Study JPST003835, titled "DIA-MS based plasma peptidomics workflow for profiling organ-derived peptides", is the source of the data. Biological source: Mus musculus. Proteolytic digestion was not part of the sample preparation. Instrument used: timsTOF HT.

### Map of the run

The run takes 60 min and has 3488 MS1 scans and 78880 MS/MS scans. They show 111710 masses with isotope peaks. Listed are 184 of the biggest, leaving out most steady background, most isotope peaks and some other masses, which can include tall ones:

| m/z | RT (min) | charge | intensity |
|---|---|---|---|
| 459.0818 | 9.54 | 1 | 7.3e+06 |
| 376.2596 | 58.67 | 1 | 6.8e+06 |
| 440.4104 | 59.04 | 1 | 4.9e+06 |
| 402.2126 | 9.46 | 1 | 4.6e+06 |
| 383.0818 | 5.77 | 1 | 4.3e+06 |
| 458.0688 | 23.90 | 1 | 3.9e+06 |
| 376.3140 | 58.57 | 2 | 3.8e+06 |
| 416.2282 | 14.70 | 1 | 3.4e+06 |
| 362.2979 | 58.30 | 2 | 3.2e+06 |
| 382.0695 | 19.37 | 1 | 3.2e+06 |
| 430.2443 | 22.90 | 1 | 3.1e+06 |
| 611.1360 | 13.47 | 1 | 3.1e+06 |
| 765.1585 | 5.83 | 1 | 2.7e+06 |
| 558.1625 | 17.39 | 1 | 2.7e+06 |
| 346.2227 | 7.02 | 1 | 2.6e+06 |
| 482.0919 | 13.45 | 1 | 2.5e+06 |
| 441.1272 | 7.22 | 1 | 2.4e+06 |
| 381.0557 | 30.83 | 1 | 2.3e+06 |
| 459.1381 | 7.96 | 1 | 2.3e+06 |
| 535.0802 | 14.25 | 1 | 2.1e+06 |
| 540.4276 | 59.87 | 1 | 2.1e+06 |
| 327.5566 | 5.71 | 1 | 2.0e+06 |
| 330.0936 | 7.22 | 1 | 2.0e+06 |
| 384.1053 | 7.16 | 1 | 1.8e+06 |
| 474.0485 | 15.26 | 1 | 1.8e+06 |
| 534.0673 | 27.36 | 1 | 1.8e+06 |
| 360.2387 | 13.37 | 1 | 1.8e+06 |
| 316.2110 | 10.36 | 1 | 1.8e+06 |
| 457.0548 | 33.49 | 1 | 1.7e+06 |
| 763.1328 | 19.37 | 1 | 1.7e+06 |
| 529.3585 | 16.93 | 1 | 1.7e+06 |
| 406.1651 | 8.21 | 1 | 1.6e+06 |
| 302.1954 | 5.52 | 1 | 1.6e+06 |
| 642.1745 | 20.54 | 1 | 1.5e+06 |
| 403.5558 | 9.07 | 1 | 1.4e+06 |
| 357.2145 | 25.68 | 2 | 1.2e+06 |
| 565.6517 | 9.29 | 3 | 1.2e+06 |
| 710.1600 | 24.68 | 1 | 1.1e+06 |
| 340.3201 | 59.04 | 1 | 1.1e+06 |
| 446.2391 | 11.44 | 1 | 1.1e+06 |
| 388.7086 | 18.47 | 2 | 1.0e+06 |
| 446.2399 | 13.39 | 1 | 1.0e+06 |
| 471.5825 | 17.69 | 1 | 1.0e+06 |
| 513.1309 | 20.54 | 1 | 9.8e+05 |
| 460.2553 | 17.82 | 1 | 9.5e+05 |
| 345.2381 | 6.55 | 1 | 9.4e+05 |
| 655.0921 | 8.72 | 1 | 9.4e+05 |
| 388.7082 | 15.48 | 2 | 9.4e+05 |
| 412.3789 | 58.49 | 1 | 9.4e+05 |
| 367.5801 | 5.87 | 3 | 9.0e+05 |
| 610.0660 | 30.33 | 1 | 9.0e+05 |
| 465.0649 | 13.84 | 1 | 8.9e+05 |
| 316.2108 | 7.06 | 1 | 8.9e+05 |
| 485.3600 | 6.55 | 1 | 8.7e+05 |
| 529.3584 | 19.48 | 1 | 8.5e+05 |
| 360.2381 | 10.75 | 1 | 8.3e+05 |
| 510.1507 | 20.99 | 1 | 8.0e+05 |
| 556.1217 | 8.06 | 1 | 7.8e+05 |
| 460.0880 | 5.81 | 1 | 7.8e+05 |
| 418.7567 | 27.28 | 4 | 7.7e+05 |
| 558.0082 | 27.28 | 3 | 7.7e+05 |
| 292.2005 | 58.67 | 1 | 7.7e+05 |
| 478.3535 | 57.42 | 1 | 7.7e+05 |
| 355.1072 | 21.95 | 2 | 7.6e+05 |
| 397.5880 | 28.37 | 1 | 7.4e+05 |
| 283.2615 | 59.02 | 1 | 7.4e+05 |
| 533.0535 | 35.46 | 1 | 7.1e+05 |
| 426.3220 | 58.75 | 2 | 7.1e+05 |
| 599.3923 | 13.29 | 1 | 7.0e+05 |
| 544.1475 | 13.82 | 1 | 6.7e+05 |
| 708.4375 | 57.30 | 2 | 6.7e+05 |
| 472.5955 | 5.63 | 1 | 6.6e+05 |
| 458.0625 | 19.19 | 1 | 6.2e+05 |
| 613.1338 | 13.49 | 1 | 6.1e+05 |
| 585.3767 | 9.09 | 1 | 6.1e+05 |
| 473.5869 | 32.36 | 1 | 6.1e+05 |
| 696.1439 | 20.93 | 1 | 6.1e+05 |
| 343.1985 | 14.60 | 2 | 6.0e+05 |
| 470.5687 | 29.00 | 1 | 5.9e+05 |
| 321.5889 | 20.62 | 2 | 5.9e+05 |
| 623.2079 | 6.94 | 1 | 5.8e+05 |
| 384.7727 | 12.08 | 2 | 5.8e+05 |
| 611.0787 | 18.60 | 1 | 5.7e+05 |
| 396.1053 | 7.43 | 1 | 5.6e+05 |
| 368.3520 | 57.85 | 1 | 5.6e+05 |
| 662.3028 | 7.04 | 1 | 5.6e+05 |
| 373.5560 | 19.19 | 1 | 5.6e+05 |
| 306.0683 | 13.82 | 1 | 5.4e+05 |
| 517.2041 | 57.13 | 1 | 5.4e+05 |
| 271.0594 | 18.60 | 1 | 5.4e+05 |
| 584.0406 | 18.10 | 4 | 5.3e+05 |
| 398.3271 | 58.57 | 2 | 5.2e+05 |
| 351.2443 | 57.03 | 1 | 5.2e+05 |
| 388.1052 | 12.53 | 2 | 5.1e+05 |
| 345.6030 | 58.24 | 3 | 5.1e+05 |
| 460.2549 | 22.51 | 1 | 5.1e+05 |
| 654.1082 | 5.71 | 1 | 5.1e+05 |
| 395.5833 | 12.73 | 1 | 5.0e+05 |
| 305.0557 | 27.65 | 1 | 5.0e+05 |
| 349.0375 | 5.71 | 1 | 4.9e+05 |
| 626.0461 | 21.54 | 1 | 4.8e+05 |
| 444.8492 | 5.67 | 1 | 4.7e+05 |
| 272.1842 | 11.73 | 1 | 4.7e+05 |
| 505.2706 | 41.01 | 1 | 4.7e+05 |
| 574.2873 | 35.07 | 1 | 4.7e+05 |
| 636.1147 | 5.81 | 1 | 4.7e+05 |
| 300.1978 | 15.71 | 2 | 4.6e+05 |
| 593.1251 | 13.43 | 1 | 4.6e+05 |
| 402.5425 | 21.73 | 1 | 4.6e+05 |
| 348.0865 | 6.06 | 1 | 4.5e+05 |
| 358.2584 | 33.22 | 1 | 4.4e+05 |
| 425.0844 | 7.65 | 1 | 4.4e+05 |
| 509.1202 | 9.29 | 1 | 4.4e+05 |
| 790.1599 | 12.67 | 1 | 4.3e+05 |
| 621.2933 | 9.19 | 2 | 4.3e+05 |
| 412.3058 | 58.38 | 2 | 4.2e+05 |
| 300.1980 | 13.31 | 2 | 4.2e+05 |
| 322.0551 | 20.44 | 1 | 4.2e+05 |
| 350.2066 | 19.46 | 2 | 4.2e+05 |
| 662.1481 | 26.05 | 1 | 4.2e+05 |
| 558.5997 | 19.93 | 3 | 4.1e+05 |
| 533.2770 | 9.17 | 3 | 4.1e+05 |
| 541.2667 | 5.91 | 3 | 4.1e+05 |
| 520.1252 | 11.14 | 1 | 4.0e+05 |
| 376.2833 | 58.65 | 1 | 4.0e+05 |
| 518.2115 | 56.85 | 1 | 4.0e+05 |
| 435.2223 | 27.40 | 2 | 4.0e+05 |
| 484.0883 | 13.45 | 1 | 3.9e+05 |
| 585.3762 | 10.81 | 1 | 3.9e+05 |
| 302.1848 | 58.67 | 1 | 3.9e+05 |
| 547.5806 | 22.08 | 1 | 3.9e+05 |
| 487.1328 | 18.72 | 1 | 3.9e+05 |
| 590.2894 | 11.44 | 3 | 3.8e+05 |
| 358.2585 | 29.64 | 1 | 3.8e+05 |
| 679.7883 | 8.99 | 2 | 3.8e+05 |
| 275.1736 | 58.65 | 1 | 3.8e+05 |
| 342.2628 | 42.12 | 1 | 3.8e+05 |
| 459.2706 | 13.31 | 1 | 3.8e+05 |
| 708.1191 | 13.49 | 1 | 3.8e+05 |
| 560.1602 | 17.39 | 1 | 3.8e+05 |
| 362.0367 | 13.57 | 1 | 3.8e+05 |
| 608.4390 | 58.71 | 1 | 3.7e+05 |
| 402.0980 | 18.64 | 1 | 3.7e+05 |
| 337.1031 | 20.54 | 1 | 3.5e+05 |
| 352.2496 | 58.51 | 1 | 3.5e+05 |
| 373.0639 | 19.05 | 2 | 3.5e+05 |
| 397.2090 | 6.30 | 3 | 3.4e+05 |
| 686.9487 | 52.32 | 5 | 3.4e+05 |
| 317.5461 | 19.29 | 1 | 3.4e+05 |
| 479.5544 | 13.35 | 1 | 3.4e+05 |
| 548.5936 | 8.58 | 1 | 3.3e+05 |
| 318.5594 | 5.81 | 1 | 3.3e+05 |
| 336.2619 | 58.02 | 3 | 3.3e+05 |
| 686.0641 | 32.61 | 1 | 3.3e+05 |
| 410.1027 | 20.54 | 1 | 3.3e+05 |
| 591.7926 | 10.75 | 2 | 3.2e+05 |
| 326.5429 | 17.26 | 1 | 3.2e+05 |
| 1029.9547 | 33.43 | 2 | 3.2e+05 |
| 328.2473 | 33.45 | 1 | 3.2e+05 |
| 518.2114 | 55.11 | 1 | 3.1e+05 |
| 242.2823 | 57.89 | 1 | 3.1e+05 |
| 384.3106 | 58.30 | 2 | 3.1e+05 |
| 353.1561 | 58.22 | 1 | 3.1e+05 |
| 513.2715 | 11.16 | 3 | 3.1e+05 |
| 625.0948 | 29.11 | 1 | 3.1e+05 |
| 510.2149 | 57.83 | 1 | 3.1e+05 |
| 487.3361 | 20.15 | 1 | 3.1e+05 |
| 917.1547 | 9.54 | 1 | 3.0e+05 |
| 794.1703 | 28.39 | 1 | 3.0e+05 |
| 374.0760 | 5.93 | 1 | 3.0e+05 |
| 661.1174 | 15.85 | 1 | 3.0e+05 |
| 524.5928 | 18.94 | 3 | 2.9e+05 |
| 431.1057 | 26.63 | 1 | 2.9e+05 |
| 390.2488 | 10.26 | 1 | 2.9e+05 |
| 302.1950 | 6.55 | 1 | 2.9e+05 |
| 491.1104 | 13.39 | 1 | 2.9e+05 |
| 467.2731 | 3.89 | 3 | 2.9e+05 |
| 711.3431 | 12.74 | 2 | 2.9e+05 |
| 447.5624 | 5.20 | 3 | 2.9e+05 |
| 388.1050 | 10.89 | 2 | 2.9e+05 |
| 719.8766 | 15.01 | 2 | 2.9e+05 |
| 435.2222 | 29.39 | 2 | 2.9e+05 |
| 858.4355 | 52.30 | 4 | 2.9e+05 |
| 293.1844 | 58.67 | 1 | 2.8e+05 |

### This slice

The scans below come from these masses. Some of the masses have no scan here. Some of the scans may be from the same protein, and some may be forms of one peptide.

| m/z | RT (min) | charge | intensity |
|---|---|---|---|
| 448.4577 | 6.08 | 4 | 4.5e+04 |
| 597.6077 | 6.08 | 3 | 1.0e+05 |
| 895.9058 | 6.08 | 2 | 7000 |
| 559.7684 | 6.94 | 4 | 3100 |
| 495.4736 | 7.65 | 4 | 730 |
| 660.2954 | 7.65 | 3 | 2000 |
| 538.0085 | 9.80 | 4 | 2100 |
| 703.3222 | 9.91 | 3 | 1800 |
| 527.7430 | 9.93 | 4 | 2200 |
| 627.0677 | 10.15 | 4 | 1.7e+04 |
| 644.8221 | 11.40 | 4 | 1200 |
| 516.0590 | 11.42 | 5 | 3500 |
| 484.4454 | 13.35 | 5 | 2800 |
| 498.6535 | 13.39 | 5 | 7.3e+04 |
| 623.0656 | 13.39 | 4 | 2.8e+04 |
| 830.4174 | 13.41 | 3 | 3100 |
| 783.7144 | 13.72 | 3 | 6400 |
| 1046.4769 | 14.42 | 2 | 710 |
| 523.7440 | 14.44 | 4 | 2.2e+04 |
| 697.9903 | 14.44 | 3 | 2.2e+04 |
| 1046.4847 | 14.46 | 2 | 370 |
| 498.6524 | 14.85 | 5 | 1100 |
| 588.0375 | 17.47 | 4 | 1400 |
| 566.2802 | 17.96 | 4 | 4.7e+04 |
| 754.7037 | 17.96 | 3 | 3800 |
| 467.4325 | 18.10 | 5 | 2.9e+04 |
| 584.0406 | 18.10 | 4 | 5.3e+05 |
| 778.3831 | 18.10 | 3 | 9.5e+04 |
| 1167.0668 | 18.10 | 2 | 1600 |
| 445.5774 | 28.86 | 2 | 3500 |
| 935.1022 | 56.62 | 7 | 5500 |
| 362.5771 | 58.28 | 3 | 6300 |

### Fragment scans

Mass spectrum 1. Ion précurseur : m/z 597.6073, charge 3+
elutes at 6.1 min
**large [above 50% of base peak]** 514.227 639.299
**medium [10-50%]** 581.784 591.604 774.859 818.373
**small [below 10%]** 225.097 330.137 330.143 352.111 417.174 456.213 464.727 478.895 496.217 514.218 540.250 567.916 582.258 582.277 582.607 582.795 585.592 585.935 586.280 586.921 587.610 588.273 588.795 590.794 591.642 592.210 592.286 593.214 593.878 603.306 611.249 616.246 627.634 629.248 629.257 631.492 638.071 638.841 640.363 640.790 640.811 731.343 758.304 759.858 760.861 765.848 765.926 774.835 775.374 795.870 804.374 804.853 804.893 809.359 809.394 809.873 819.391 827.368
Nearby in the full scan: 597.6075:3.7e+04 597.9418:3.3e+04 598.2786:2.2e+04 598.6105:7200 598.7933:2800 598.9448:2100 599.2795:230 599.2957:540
What it could be:
- ARERFSQSAEDPSSSH (confidence 0.90)
Source protein: Seminal vesicle secretory protein 5 (Svs5, P30933)
Peak identities:
  639.299 b11 2+
  514.227 y5
  591.604 precursor-H2O 3+
  818.373 b15 2+
  774.859 b14 2+
  581.784 b10 2+
  731.343 b13 2+
  496.217 y5-H2O
  765.848 b14-H2O 2+
  629.257 y6
  417.174 y4
  330.143 y3
  758.304 y7
  611.249 y6-H2O
  225.097 y2-H2O

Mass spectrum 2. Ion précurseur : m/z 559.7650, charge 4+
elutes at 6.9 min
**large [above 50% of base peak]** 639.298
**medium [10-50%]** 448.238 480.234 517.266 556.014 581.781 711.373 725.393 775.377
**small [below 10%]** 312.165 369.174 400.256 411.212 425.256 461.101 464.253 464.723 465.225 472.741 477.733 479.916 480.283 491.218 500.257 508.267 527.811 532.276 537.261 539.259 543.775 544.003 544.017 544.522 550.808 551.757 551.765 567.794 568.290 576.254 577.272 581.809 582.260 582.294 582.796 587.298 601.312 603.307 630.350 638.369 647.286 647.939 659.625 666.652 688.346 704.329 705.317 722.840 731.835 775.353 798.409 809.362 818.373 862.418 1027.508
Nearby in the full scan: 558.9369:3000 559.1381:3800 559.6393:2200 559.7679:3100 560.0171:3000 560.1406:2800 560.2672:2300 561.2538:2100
Compared with scan 1, the neutral mass is about 445.23 Da heavier. The peaks in common include scan 1's b10 2+, b11 2+ and b15 2+. Moved by the same mass: scan 1's y3 to 775.377 (y7 here), y4 to 862.418 (y8 here).
What it could be:
- ARERFSQSAEDPSSSHM[Oxidation]GIK (confidence 0.90)
Source protein: Seminal vesicle secretory protein 5 (Svs5, P30933)
Peak identities:
  639.298 b11 2+
  581.781 b10 2+
  517.266 b9 2+
  480.234 y9 2+
  775.377 y7
  448.238 y9-CH4SO 2+
  659.625 b18 3+
  601.312 y5
  818.373 b15 2+
  688.346 y6
  862.418 y8
  809.362 b15-H2O 2+
  464.253 y4
  400.256 y4-CH4SO
  798.409 y8-CH4SO
  508.267 b9-H2O 2+
  472.741 b8-H2O 2+

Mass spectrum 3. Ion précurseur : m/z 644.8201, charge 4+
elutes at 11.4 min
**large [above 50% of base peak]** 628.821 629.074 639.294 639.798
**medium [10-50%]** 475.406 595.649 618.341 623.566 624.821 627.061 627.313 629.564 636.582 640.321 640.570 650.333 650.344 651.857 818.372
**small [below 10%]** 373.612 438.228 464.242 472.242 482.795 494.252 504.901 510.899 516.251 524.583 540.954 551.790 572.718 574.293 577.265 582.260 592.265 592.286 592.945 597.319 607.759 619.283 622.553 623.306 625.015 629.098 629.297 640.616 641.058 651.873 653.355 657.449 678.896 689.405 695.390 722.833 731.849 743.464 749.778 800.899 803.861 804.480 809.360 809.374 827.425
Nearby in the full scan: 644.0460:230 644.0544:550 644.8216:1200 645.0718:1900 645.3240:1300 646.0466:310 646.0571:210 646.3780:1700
Relative to scan 2, this peptide measures about 340.22 Da heavier. Recurring here: that scan's b11 2+ and b15 2+. Moved by the same mass, divided by the ion's charge: that scan's y4 to 804.480 (y7 here), y9 2+ to 650.344 (y12 2+ here).
What it could be:
- ARERFSQSAEDPSSSHM[Oxidation]GIKIRA (confidence 0.90)
Source protein: Seminal vesicle secretory protein 5 (Svs5, P30933)
Peak identities:
  629.074 precursor-CH4SO 4+ M+1
  628.821 precursor-CH4SO 4+
  639.798 b11 2+ M+1
  639.294 b11 2+
  650.344 y12 2+
  627.061 y22 4+
  818.372 b15 2+
  640.321 precursor-H2O 4+
  640.570 precursor-NH3 4+
  627.313 y22 4+ M+1
  472.242 y13 3+
  657.449 y6
  722.833 b13-NH3 2+
  804.480 y7
  438.228 b7 2+
  809.360 b15-H2O 2+
  640.616 b17 3+

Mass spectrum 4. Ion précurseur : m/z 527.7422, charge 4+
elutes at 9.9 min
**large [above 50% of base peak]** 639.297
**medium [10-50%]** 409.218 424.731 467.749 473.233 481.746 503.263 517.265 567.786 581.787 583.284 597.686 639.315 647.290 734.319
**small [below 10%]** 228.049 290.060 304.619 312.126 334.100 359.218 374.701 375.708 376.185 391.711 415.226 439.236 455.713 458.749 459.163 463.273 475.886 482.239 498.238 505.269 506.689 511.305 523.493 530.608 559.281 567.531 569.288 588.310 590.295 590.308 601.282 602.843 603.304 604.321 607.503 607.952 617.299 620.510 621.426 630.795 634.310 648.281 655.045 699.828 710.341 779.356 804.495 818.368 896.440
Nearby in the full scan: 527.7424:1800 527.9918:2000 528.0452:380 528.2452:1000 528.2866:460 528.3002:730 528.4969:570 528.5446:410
Relative to scan 2, this peptide measures about 128.09 Da lighter. Recurring here: that scan's b9 2+, b10 2+, b11 2+ and b15 2+. Moved by the same mass: that scan's y7 to 647.290 (y6 here), y8 to 734.319 (y7 here).
What it could be:
- ARERFSQSAEDPSSSHM[Oxidation]GI (confidence 0.90)
Source protein: Seminal vesicle secretory protein 5 (Svs5, P30933)
Peak identities:
  639.297 b11 2+
  581.787 b10 2+
  481.746 b8 2+
  517.265 b9 2+
  734.319 y7
  473.233 b8-NH3 2+
  583.284 y6-CH4SO
  647.290 y6
  630.795 b11-NH3 2+
  818.368 b15 2+
  523.493 precursor-NH3 4+

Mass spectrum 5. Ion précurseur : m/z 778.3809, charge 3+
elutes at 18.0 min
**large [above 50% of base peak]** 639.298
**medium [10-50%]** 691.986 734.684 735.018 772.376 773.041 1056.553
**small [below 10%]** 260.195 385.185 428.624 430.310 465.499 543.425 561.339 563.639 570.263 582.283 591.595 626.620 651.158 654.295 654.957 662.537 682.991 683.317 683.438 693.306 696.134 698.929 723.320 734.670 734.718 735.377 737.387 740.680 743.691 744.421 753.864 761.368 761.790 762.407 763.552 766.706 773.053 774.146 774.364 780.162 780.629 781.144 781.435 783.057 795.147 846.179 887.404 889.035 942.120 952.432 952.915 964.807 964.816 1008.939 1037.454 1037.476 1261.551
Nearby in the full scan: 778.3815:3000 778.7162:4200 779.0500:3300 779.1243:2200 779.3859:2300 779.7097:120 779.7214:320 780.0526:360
What it could be:
- ARERFSQSAEDPSSSHMGIKI (confidence 0.60)
Source protein: Seminal vesicle secretory protein 5 (Svs5, P30933), if the peptide is right
Peak identities:
  639.298 b11 2+
  1056.553 y10
  772.376 precursor-H2O 3+
  1037.476 b19 2+
  260.195 y2
  561.339 y5
  430.310 y4
  952.432 b17 2+

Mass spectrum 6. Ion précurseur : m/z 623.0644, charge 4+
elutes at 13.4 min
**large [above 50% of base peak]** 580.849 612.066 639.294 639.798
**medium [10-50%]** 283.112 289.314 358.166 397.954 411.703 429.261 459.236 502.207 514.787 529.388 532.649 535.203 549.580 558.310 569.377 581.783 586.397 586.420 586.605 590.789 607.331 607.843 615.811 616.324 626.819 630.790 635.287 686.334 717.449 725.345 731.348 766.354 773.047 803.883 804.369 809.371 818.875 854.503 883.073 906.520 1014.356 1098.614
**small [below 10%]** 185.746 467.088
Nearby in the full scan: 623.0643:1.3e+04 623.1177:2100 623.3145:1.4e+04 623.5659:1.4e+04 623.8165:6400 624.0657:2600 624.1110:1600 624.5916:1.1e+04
Compared with scan 1, this peptide measures about 698.43 Da heavier. The peaks in common include scan 1's b10 2+, b11 2+ and b13 2+.
What it could be:
- ARERFSQSAEDPSSSHMGIKIR (confidence 0.90)
Source protein: Seminal vesicle secretory protein 5 (Svs5, P30933)
Peak identities:
  639.798 b11 2+ M+1
  639.294 b11 2+
  635.287 b17 3+
  558.310 y10 2+
  586.397 y5
  630.790 b11-NH3 2+
  809.371 b15-H2O 2+
  766.354 b14-NH3 2+
  569.377 y5-NH3
  581.783 b10 2+
  731.348 b13 2+
  717.449 y6
  514.787 y9 2+
  854.503 y7
  529.388 y4

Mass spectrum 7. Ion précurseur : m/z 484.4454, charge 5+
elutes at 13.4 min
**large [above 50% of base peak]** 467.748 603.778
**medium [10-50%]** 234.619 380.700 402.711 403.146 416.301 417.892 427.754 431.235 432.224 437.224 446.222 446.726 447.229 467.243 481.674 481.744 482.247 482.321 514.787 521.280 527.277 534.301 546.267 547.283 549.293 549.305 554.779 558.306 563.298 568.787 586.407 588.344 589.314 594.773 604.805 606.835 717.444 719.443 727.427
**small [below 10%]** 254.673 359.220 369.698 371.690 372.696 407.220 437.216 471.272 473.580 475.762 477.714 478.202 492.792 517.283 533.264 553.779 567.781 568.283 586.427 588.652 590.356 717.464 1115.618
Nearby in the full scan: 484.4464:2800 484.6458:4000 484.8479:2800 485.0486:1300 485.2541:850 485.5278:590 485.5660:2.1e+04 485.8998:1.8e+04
Relative to scan 6, the neutral mass is about 71.04 Da lighter. The peaks in common include that scan's y5, y6, y9 2+ and y10 2+. Shifted by that mass, divided by the ion's charge: scan 6's b10 2+ to 546.267 (b9 2+ here), b11 2+ to 603.778 (b10 2+ here).
What it could be:
- RERFSQSAEDPSSSHMGIKIR (confidence 0.99)
Source protein: Seminal vesicle secretory protein 5 (Svs5, P30933)
Peak identities:
  603.778 b10 2+
  427.754 y7 2+
  586.407 y5
  558.306 y10 2+
  546.267 b9 2+
  606.835 y11 2+
  717.444 y6
  482.247 b8 2+ M+1
  481.744 b8 2+
  514.787 y9 2+
  402.711 b6 2+
  594.773 b10-H2O 2+
  446.222 b7 2+
  416.301 y3
  403.146 int(SAED)
  549.293 y10-H2O 2+
  437.224 b7-H2O 2+
  589.314 b4
  359.220 y6 2+
  1115.618 y10
  471.272 y8 2+

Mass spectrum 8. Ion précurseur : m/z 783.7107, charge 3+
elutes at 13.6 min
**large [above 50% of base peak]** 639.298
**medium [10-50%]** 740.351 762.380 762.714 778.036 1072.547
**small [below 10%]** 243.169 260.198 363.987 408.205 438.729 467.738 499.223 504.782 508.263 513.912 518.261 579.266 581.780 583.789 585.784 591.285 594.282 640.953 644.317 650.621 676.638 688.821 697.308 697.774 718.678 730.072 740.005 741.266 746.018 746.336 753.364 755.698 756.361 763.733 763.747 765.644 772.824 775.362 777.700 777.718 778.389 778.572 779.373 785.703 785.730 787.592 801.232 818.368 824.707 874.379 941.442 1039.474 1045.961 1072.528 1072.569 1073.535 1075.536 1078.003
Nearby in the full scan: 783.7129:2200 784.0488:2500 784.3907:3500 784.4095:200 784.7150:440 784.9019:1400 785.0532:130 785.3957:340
Compared with scan 2, the neutral mass is about 113.08 Da heavier. The peaks in common include scan 2's b10 2+, b11 2+ and b15 2+.
What it could be:
- ARERFSQSAEDPSSSHM[Oxidation]GIKI (confidence 0.60)
Source protein: Seminal vesicle secretory protein 5 (Svs5, P30933), if the peptide is right
Peak identities:
  639.298 b11 2+
  762.714 precursor-CH4SO 3+ M+1
  762.380 precursor-CH4SO 3+
  1072.547 y10
  778.036 precursor-NH3 3+
  818.368 b15 2+
  260.198 y2
  777.718 precursor-H2O 3+
  243.169 y2-NH3
  581.780 b10 2+
  594.282 y11 2+
  508.263 b9-H2O 2+
  585.784 y11-NH3 2+

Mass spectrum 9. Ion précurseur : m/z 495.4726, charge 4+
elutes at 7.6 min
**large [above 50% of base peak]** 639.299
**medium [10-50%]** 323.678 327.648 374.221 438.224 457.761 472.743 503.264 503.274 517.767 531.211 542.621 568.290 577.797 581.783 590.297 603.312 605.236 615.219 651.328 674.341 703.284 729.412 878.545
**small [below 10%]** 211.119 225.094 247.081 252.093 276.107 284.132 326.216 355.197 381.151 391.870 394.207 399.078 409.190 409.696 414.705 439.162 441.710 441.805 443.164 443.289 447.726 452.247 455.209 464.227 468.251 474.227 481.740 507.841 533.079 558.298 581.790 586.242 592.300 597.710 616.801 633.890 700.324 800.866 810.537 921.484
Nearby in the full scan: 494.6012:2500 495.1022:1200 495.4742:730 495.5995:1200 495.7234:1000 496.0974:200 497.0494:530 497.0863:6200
Relative to scan 1, the neutral mass is about 188.06 Da heavier. Shared peaks include that scan's b10 2+ and b11 2+. Shifted by that mass: scan 1's y4 to 605.236 (y6 here).
What it could be:
- ARERFSQSAEDPSSSHMG (confidence 0.90)
Source protein: Seminal vesicle secretory protein 5 (Svs5, P30933)
Peak identities:
  639.299 b11 2+
  605.236 y6
  581.783 b10 2+
  438.224 b7 2+
  472.743 b8-H2O 2+
  211.119 b2-NH3
  481.740 b8 2+

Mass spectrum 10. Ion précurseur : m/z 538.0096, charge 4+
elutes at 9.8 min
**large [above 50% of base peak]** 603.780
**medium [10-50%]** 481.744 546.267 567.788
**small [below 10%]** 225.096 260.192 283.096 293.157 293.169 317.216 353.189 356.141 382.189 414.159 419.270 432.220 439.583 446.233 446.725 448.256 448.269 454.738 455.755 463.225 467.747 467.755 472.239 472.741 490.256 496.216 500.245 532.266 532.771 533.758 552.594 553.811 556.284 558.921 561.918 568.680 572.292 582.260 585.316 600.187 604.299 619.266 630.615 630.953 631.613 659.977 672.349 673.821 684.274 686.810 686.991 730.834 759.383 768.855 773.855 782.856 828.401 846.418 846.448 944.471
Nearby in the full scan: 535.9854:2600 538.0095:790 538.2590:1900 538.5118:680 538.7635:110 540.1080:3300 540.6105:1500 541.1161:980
Against scan 7, the neutral mass is about 269.18 Da lighter. The peaks in common include scan 7's b7 2+, b8 2+, b9 2+ and b10 2+. Shifted by that mass, divided by the ion's charge: scan 7's y6 to 448.256 (y4 here), y7 2+ to 293.157 (y5 2+ here), y10 to 846.418 (y8 here), y11 2+ to 472.239 (y9 2+ here).
What it could be:
- RERFSQSAEDPSSSHMGIK (confidence 0.99)
Source protein: Seminal vesicle secretory protein 5 (Svs5, P30933)
Peak identities:
  603.780 b10 2+
  546.267 b9 2+
  481.744 b8 2+
  759.383 y7
  472.741 b8-H2O 2+
  773.855 b14-H2O 2+
  672.349 y6
  448.256 y4
  846.418 y8
  472.239 y9 2+
  585.316 y5
  686.810 b12-H2O 2+
  446.233 b7 2+
  828.401 y8-H2O
  782.856 b14 2+
  496.216 int(PSSSH)
  572.292 b4-NH3
  630.953 b17 3+ M+1
  463.225 y9-H2O 2+
  356.141 int(SHM)
  944.471 b8-H2O
  317.216 y3
  730.834 b13-NH3 2+
  533.758 precursor-NH3 4+
  630.615 b17 3+
  260.192 y2
  293.157 y5 2+

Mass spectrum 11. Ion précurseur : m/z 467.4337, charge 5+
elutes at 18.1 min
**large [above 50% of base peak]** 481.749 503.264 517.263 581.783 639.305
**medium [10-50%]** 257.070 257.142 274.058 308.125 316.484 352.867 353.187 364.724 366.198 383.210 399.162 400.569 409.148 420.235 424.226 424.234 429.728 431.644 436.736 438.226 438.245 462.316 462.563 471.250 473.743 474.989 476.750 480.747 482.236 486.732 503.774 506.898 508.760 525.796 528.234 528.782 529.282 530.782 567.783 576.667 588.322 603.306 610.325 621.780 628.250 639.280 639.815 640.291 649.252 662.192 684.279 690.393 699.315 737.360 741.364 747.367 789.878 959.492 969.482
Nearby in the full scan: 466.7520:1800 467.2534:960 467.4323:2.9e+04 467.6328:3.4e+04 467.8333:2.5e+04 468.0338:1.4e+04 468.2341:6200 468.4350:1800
Relative to scan 6, this peptide measures about 156.10 Da lighter. Recurring here: scan 6's b10 2+ and b11 2+. Shifted by that mass, divided by the ion's charge: that scan's y9 2+ to 436.736 (y8 2+ here).
What it could be:
- ARERFSQSAEDPSSSHMGIKI (confidence 0.90)
Source protein: Seminal vesicle secretory protein 5 (Svs5, P30933)
Peak identities:
  481.749 b8 2+
  639.305 b11 2+
  581.783 b10 2+
  517.263 b9 2+
  399.162 int(SSSH)
  959.492 y9
  438.226 b7 2+
  529.282 y10 2+ M+1
  436.736 y8 2+
  471.250 y9-H2O 2+
  528.782 y10 2+

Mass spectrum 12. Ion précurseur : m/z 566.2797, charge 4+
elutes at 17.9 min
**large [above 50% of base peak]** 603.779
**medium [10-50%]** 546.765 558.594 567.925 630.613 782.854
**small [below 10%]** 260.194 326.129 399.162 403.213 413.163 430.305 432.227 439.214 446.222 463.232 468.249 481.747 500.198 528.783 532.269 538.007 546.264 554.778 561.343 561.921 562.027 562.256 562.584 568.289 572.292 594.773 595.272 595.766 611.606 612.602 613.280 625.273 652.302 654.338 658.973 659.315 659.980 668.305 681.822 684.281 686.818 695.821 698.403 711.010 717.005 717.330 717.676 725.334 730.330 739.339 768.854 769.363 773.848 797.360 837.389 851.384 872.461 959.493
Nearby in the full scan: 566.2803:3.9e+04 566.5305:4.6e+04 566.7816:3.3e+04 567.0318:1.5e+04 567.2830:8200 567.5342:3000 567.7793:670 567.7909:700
Compared with scan 11, this peptide measures about 71.04 Da lighter. Shared peaks include scan 11's y9 and y10 2+. Moved by the same mass, divided by the ion's charge: scan 11's b8 2+ to 446.222 (b7 2+ here), b9 2+ to 481.747 (b8 2+ here), b10 2+ to 546.264 (b9 2+ here), b11 2+ to 603.779 (b10 2+ here).
What it could be:
- RERFSQSAEDPSSSHMGIKI (confidence 0.99)
Source protein: Seminal vesicle secretory protein 5 (Svs5, P30933)
Peak identities:
  603.779 b10 2+
  630.613 b17 3+
  782.854 b14 2+
  567.925 b15 3+
  558.594 y16 3+
  546.765 b9 2+ M+1
  546.264 b9 2+
  595.272 b10-NH3 2+
  773.848 b14-H2O 2+
  528.783 y10 2+
  659.315 b5-NH3
  611.606 b16 3+
  668.305 b18 3+
  561.343 y5
  481.747 b8 2+
  562.027 precursor-NH3 4+
  695.821 b12 2+
  739.339 b13 2+
  260.194 y2
  686.818 b12-H2O 2+
  446.222 b7 2+
  872.461 y8
  594.773 b10-H2O 2+
  711.010 b19 3+
  730.330 b13-H2O 2+
  698.403 y6
  851.384 b15 2+
  959.493 y9
  326.129 int(HMG)
  572.292 b4-NH3
  430.305 y4
  439.214 int(HMGI)
  399.162 int(SSSH)
  652.302 b11 2+
  837.389 y16 2+
  413.163 int(SHMG)

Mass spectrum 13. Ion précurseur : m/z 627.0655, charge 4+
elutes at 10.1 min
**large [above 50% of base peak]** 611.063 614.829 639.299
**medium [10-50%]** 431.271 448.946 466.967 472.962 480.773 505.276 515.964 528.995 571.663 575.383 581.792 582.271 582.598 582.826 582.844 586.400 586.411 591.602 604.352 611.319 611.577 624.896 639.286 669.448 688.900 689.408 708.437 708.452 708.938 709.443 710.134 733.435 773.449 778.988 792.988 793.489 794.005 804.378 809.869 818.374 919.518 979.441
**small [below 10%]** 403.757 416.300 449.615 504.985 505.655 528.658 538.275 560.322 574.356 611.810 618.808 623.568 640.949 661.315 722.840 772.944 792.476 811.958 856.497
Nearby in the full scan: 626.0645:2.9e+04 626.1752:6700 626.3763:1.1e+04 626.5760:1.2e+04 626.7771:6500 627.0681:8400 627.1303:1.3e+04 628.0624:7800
Compared with scan 6, the neutral mass is about 16.00 Da heavier. Recurring here: that scan's b10 2+, b11 2+ and y5.
What it could be:
- ARERFSQSAEDPSSSHM[Oxidation]GIKIR (confidence 0.90)
Source protein: Seminal vesicle secretory protein 5 (Svs5, P30933)
Peak identities:
  639.299 b11 2+
  611.063 precursor-CH4SO 4+
  614.829 y11 2+
  611.319 precursor-CH4SO 4+ M+1
  818.374 b15 2+
  733.435 y6
  582.826 y11-CH4SO 2+
  586.400 y5
  591.602 b16 3+
  809.869 b15-NH3 2+
  581.792 b10 2+
  722.840 b13-NH3 2+
  416.300 y3

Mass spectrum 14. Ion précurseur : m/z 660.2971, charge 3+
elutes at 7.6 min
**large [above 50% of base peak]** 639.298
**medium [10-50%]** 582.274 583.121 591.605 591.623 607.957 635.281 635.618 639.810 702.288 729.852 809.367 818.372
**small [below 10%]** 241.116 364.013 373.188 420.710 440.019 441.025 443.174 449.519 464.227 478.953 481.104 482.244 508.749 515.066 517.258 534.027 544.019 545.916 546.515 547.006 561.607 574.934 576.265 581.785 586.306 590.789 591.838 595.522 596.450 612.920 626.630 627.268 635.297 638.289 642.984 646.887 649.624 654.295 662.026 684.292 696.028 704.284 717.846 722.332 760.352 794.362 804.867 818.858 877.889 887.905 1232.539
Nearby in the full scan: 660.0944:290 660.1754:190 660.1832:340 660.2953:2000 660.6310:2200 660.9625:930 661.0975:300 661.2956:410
Compared with scan 1, the neutral mass is about 188.07 Da heavier. Shared peaks include that scan's b10 2+, b11 2+ and b15 2+. Moved by the same mass: scan 1's y5 to 702.288 (y7 here).
What it could be:
- ARERFSQSAEDPSSSHMG (confidence 0.60)
Source protein: Seminal vesicle secretory protein 5 (Svs5, P30933), if the peptide is right
Peak identities:
  639.298 b11 2+
  818.372 b15 2+
  702.288 y7
  809.367 b15-H2O 2+
  581.785 b10 2+
  654.295 precursor-H2O 3+
  517.258 b9 2+
  722.332 b13-H2O 2+
  508.749 b9-NH3 2+
  443.174 int(SSHM)
  877.889 b16-H2O 2+

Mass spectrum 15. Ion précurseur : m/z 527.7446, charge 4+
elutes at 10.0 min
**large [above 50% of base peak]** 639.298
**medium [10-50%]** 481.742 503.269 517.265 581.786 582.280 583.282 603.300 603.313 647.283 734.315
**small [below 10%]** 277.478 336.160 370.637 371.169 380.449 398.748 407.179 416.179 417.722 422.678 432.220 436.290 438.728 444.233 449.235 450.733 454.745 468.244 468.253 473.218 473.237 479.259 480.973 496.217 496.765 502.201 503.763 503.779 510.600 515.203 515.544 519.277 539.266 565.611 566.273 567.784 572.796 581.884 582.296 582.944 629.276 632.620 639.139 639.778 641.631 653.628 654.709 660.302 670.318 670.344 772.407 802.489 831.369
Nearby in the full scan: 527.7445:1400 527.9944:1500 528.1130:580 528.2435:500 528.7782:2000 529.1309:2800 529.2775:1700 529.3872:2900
Same precursor as scan 4 and at about the same time. The peaks in common include scan 4's b8 2+, b9 2+, b10 2+, b11 2+, y6 and y7.
What it could be:
- ARERFSQSAEDPSSSHM[Oxidation]GI (confidence 0.90)
Source protein: Seminal vesicle secretory protein 5 (Svs5, P30933)
Peak identities:
  639.298 b11 2+
  581.786 b10 2+
  517.265 b9 2+
  734.315 y7
  481.742 b8 2+
  583.282 y6-CH4SO
  647.283 y6
  473.218 y4
  670.318 y7-CH4SO
  831.369 y8
  629.276 y6-H2O
  416.179 int(QSAE)
  496.217 int(PSSSH)
  336.160 y3
  407.179 y8-H2O 2+

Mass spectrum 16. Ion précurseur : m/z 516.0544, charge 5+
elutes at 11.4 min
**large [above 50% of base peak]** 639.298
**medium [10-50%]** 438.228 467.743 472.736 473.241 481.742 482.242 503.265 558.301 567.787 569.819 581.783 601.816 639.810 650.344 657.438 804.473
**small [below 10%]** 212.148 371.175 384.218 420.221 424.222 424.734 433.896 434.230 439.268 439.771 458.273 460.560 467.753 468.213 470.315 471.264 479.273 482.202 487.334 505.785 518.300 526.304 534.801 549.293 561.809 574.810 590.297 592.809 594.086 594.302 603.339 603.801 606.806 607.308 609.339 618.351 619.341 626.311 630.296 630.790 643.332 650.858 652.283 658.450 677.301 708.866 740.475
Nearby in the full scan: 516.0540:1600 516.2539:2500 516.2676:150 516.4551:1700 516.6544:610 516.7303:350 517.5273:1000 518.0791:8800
The same neutral mass as scan 3, at another charge and at about the same time. Shared peaks include scan 3's b7 2+, b11 2+, y6, y7 and y12 2+.
What it could be:
- ARERFSQSAEDPSSSHM[Oxidation]GIKIRA (confidence 0.90)
Source protein: Seminal vesicle secretory protein 5 (Svs5, P30933)
Peak identities:
  639.298 b11 2+
  581.783 b10 2+
  569.819 y11-CH4SO 2+
  438.228 b7 2+
  558.301 y10 2+
  657.438 y6
  650.344 y12 2+
  482.242 b8 2+ M+1
  601.816 y11 2+
  481.742 b8 2+
  804.473 y7
  472.736 b8-H2O 2+
  473.241 b8-H2O 2+ M+1
  740.475 y7-CH4SO
  487.334 y4
  526.304 y10-CH4SO 2+
  434.230 y12 3+ M+1
  643.332 b5-NH3
  433.896 y12 3+
  630.296 b11-H2O 2+
  549.293 y10-H2O 2+
  592.809 y11-H2O 2+
  505.785 y9-H2O 2+

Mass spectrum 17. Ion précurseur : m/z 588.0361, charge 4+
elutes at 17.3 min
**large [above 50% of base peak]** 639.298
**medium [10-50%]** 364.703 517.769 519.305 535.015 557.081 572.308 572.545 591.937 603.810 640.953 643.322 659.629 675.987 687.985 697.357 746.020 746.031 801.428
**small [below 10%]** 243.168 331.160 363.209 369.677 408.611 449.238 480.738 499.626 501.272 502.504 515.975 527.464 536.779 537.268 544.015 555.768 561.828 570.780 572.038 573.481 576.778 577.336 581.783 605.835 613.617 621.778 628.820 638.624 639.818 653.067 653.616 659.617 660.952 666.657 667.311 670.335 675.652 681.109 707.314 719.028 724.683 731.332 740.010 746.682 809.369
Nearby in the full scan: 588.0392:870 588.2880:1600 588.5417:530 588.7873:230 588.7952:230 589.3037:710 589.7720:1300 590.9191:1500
Against scan 11, the neutral mass is about 15.98 Da heavier. Recurring here: that scan's b10 2+ and b11 2+. Shifted by that mass, divided by the ion's charge: scan 11's y10 2+ to 536.779.
What it could be:
- ARERFSQSAEDPSSSHM[Oxidation]GIKI (confidence 0.90)
Source protein: Seminal vesicle secretory protein 5 (Svs5, P30933)
Peak identities:
  639.298 b11 2+
  801.428 y7
  643.322 b5-NH3
  697.357 y6-NH3
  536.779 y10 2+
  581.783 b10 2+
  809.369 b15-H2O 2+
  659.617 b18 3+
  577.336 y5
  572.038 precursor-CH4SO 4+
  740.010 b20 3+
  731.332 b13 2+
  243.168 y2-NH3

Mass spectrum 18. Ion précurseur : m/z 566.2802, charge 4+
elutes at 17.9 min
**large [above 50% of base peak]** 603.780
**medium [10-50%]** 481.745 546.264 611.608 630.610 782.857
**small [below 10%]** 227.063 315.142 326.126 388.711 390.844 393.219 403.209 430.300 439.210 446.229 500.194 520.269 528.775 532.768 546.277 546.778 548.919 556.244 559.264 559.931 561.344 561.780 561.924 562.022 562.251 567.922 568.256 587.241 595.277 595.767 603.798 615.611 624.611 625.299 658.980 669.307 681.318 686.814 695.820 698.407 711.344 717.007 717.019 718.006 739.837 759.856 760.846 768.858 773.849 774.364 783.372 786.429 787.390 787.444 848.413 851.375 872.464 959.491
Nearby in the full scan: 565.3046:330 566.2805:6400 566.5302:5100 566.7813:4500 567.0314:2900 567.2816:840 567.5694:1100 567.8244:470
The same precursor as scan 12 and at about the same time. Shared peaks include scan 12's b16 3+, b17 3+, y4, y5, y6, y8, y9 and y10 2+.
What it could be:
- RERFSQSAEDPSSSHMGIKI (confidence 0.99)
Source protein: Seminal vesicle secretory protein 5 (Svs5, P30933)
Peak identities:
  603.780 b10 2+
  630.610 b17 3+
  782.857 b14 2+
  611.608 b16 3+
  546.264 b9 2+
  481.745 b8 2+
  773.849 b14-H2O 2+
  872.464 y8
  561.344 y5
  686.814 b12-H2O 2+
  562.022 precursor-NH3 4+
  595.277 b10-NH3 2+
  698.407 y6
  439.210 int(HMGI)
  561.780 precursor-H2O 4+
  326.126 int(HMG)
  430.300 y4
  446.229 b7 2+
  528.775 y10 2+
  695.820 b12 2+
  568.256 b15 3+ M+1
  851.375 b15 2+
  393.219 y7 2+
  567.922 b15 3+
  787.390 b6-NH3
  520.269 y10-NH3 2+
  959.491 y9

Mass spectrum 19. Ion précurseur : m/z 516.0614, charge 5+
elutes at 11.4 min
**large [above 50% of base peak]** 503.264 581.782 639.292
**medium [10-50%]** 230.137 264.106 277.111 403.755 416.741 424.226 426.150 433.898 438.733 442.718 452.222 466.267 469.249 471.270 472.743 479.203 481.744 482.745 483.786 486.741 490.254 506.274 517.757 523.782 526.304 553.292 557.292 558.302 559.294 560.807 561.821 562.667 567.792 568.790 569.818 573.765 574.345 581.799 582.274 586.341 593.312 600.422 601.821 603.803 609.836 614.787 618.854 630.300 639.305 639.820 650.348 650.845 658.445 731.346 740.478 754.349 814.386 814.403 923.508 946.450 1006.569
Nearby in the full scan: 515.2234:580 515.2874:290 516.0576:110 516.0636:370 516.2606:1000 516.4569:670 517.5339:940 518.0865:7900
Same precursor as scan 16 and at about the same time. The peaks in common include that scan's b8 2+, b10 2+, b11 2+, y10 2+, y11 2+, y12 2+ and y12 3+.
What it could be:
- ARERFSQSAEDPSSSHM[Oxidation]GIKIRA (confidence 0.90)
Source protein: Seminal vesicle secretory protein 5 (Svs5, P30933)
Peak identities:
  639.292 b11 2+
  581.782 b10 2+
  558.302 y10 2+
  481.744 b8 2+
  526.304 y10-CH4SO 2+
  740.478 y7-CH4SO
  569.818 y11-CH4SO 2+
  601.821 y11 2+
  433.898 y12 3+
  471.270 y8 2+
  472.743 b8-H2O 2+
  600.422 y5
  731.346 b13 2+
  650.348 y12 2+
  593.312 y11-NH3 2+
  630.300 b11-H2O 2+
  506.274 y9-NH3 2+

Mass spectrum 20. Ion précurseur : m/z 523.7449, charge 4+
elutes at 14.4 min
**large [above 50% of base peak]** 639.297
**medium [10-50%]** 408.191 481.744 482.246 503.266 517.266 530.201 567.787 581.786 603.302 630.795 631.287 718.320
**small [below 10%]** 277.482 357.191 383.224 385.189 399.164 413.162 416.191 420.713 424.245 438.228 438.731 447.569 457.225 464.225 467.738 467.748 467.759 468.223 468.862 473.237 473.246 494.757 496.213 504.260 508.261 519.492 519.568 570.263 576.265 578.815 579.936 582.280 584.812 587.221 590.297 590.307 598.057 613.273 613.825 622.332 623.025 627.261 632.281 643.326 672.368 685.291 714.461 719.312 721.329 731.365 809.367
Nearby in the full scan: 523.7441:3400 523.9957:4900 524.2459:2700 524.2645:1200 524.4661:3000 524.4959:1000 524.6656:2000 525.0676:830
Compared with scan 4, the neutral mass is about 15.99 Da lighter. Shared peaks include that scan's b8 2+, b9 2+, b10 2+ and b11 2+. Moved by the same mass: that scan's y6 to 631.287, y7 to 718.320.
What it could be:
- ARERFSQSAEDPSSSHMGI (confidence 0.99)
Source protein: Seminal vesicle secretory protein 5 (Svs5, P30933)
Peak identities:
  639.297 b11 2+
  517.266 b9 2+
  581.786 b10 2+
  718.320 y7
  481.744 b8 2+
  408.191 y8 2+
  631.287 y6
  630.795 b11-NH3 2+
  399.164 int(SSSH)
  627.261 int(PSSSHM)
  438.731 b7 2+ M+1
  438.228 b7 2+
  809.367 b15-H2O 2+
  613.273 y6-H2O
  413.162 int(SHMG)
  473.237 b8-NH3 2+
  508.261 b9-H2O 2+
  357.191 b3
  457.225 y4
  643.326 b5-NH3
  519.492 precursor-NH3 4+

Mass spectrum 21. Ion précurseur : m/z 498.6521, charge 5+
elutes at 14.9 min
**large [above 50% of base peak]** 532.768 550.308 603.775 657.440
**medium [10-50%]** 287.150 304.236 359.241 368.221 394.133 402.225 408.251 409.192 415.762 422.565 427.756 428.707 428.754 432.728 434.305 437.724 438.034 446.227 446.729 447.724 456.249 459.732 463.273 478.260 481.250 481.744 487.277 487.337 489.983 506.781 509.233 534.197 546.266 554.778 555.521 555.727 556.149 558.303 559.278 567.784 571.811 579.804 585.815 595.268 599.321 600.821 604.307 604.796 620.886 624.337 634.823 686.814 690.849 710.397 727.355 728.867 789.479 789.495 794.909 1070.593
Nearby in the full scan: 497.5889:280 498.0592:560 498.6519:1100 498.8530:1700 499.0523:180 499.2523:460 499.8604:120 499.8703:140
Compared with scan 7, the neutral mass is about 71.03 Da heavier. Recurring here: scan 7's b7 2+, b8 2+, b9 2+ and b10 2+. Moved by the same mass, divided by the ion's charge: that scan's y3 to 487.337 (y4 here), y5 to 657.440 (y6 here), y7 2+ to 463.273 (y8 2+ here), y9 2+ to 550.308 (y10 2+ here).
What it could be:
- RERFSQSAEDPSSSHMGIKIRA (confidence 0.90)
Source protein: Seminal vesicle secretory protein 5 (Svs5, P30933)
Peak identities:
  603.775 b10 2+
  550.308 y10 2+
  657.440 y6
  481.744 b8 2+
  595.268 b10-NH3 2+
  546.266 b9 2+
  463.273 y8 2+
  487.337 y4
  446.729 b7 2+ M+1
  446.227 b7 2+
  690.849 y13-H2O 2+
  686.814 b12-H2O 2+
  359.241 y3

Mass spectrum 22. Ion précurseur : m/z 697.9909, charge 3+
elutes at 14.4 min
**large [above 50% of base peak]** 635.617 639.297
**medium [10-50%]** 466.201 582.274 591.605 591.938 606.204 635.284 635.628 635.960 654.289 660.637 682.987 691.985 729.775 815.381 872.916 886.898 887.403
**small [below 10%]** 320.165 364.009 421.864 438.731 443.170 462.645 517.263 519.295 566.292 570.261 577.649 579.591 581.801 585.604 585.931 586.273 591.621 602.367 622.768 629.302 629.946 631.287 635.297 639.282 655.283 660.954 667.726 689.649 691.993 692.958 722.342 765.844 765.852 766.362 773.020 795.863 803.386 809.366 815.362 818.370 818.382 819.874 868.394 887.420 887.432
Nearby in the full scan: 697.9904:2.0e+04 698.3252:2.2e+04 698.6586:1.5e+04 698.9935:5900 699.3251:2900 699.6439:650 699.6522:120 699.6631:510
Same neutral mass as scan 20, in a different charge state and at about the same time. The peaks in common include scan 20's b9 2+, b11 2+ and y6.
What it could be:
- ARERFSQSAEDPSSSHMGI (confidence 0.90)
Source protein: Seminal vesicle secretory protein 5 (Svs5, P30933)
Peak identities:
  639.297 b11 2+
  691.985 precursor-H2O 3+
  887.403 b16 2+ M+1
  815.381 y8
  886.898 b16 2+
  809.366 b15-H2O 2+
  722.342 b13-H2O 2+
  320.165 y3
  517.263 b9 2+
  765.852 b14-H2O 2+
  818.370 b15 2+
  443.170 int(SSHM)
  631.287 y6
  868.394 y16 2+

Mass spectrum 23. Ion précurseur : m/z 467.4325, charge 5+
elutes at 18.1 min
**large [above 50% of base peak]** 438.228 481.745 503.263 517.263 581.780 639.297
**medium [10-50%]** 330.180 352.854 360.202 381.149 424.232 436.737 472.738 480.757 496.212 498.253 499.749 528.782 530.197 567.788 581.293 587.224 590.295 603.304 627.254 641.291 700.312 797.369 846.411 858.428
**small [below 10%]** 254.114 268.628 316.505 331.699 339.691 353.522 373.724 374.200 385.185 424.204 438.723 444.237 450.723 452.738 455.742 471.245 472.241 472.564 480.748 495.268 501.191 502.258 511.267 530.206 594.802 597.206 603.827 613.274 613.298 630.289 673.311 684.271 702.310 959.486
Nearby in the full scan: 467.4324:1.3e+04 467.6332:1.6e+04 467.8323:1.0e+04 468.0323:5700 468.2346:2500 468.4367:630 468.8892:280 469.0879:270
The same precursor as scan 11 and at about the same time. Shared peaks include that scan's b7 2+, b8 2+, b9 2+, b10 2+, b11 2+, y8 2+ and y10 2+.
What it could be:
- ARERFSQSAEDPSSSHMGIKI (confidence 0.90)
Source protein: Seminal vesicle secretory protein 5 (Svs5, P30933)
Peak identities:
  481.745 b8 2+
  438.228 b7 2+
  517.263 b9 2+
  581.780 b10 2+
  639.297 b11 2+
  472.738 b8-H2O 2+
  528.782 y10 2+
  436.737 y8 2+
  496.212 int(PSSSH)
  352.854 y10 3+
  858.428 b7-NH3
  627.254 int(PSSSHM)
  471.245 y9-H2O 2+
  374.200 b6 2+
  630.289 b11-H2O 2+

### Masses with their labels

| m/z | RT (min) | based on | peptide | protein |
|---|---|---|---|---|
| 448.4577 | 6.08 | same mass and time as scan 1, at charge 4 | ARERFSQSAEDPSSSH | Svs5 |
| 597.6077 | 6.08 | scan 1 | ARERFSQSAEDPSSSH | Svs5 |
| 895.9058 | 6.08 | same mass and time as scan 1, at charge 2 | ARERFSQSAEDPSSSH | Svs5 |
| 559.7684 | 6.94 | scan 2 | ARERFSQSAEDPSSSHM[Oxidation]GIK | Svs5 |
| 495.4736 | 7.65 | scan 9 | ARERFSQSAEDPSSSHMG | Svs5 |
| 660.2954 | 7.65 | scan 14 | ARERFSQSAEDPSSSHMG (uncertain) | Svs5, if the peptide is right |
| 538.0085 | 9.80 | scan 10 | RERFSQSAEDPSSSHMGIK | Svs5 |
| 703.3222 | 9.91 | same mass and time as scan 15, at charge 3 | ARERFSQSAEDPSSSHM[Oxidation]GI | Svs5 |
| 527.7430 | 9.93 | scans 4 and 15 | ARERFSQSAEDPSSSHM[Oxidation]GI | Svs5 |
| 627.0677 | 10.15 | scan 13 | ARERFSQSAEDPSSSHM[Oxidation]GIKIR | Svs5 |
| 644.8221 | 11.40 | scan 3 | ARERFSQSAEDPSSSHM[Oxidation]GIKIRA | Svs5 |
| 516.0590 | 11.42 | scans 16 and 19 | ARERFSQSAEDPSSSHM[Oxidation]GIKIRA | Svs5 |
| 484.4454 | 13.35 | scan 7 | RERFSQSAEDPSSSHMGIKIR | Svs5 |
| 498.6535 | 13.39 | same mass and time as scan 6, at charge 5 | ARERFSQSAEDPSSSHMGIKIR | Svs5 |
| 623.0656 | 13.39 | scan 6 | ARERFSQSAEDPSSSHMGIKIR | Svs5 |
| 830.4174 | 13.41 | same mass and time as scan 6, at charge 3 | ARERFSQSAEDPSSSHMGIKIR | Svs5 |
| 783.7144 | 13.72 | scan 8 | ARERFSQSAEDPSSSHM[Oxidation]GIKI (uncertain) | Svs5, if the peptide is right |
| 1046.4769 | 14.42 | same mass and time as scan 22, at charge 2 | ARERFSQSAEDPSSSHMGI | Svs5 |
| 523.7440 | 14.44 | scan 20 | ARERFSQSAEDPSSSHMGI | Svs5 |
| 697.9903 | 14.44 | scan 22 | ARERFSQSAEDPSSSHMGI | Svs5 |
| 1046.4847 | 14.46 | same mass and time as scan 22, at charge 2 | ARERFSQSAEDPSSSHMGI | Svs5 |
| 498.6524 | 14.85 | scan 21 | RERFSQSAEDPSSSHMGIKIRA | Svs5 |
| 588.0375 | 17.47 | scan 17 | ARERFSQSAEDPSSSHM[Oxidation]GIKI | Svs5 |
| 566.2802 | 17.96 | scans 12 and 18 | RERFSQSAEDPSSSHMGIKI | Svs5 |
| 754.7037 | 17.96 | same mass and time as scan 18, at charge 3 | RERFSQSAEDPSSSHMGIKI | Svs5 |
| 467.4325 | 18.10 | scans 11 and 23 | ARERFSQSAEDPSSSHMGIKI | Svs5 |
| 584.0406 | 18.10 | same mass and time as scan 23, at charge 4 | ARERFSQSAEDPSSSHMGIKI | Svs5 |
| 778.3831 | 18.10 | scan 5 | ARERFSQSAEDPSSSHMGIKI (uncertain) | Svs5, if the peptide is right |
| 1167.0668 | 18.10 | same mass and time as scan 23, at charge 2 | ARERFSQSAEDPSSSHMGIKI | Svs5 |
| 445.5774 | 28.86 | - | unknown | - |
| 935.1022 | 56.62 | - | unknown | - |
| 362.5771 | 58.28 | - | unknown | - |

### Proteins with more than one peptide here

- Scans 1, 2, 3, 4, 6, 7, 9, 10, 11, 12, 13, 15, 16, 17, 18, 19, 20, 21, 22 and 23: 11 peptides of Seminal vesicle secretory protein 5 (Svs5, P30933). These scans cover residues 22-44 of its 122 residues. Scans 5, 8 and 14 may belong here too.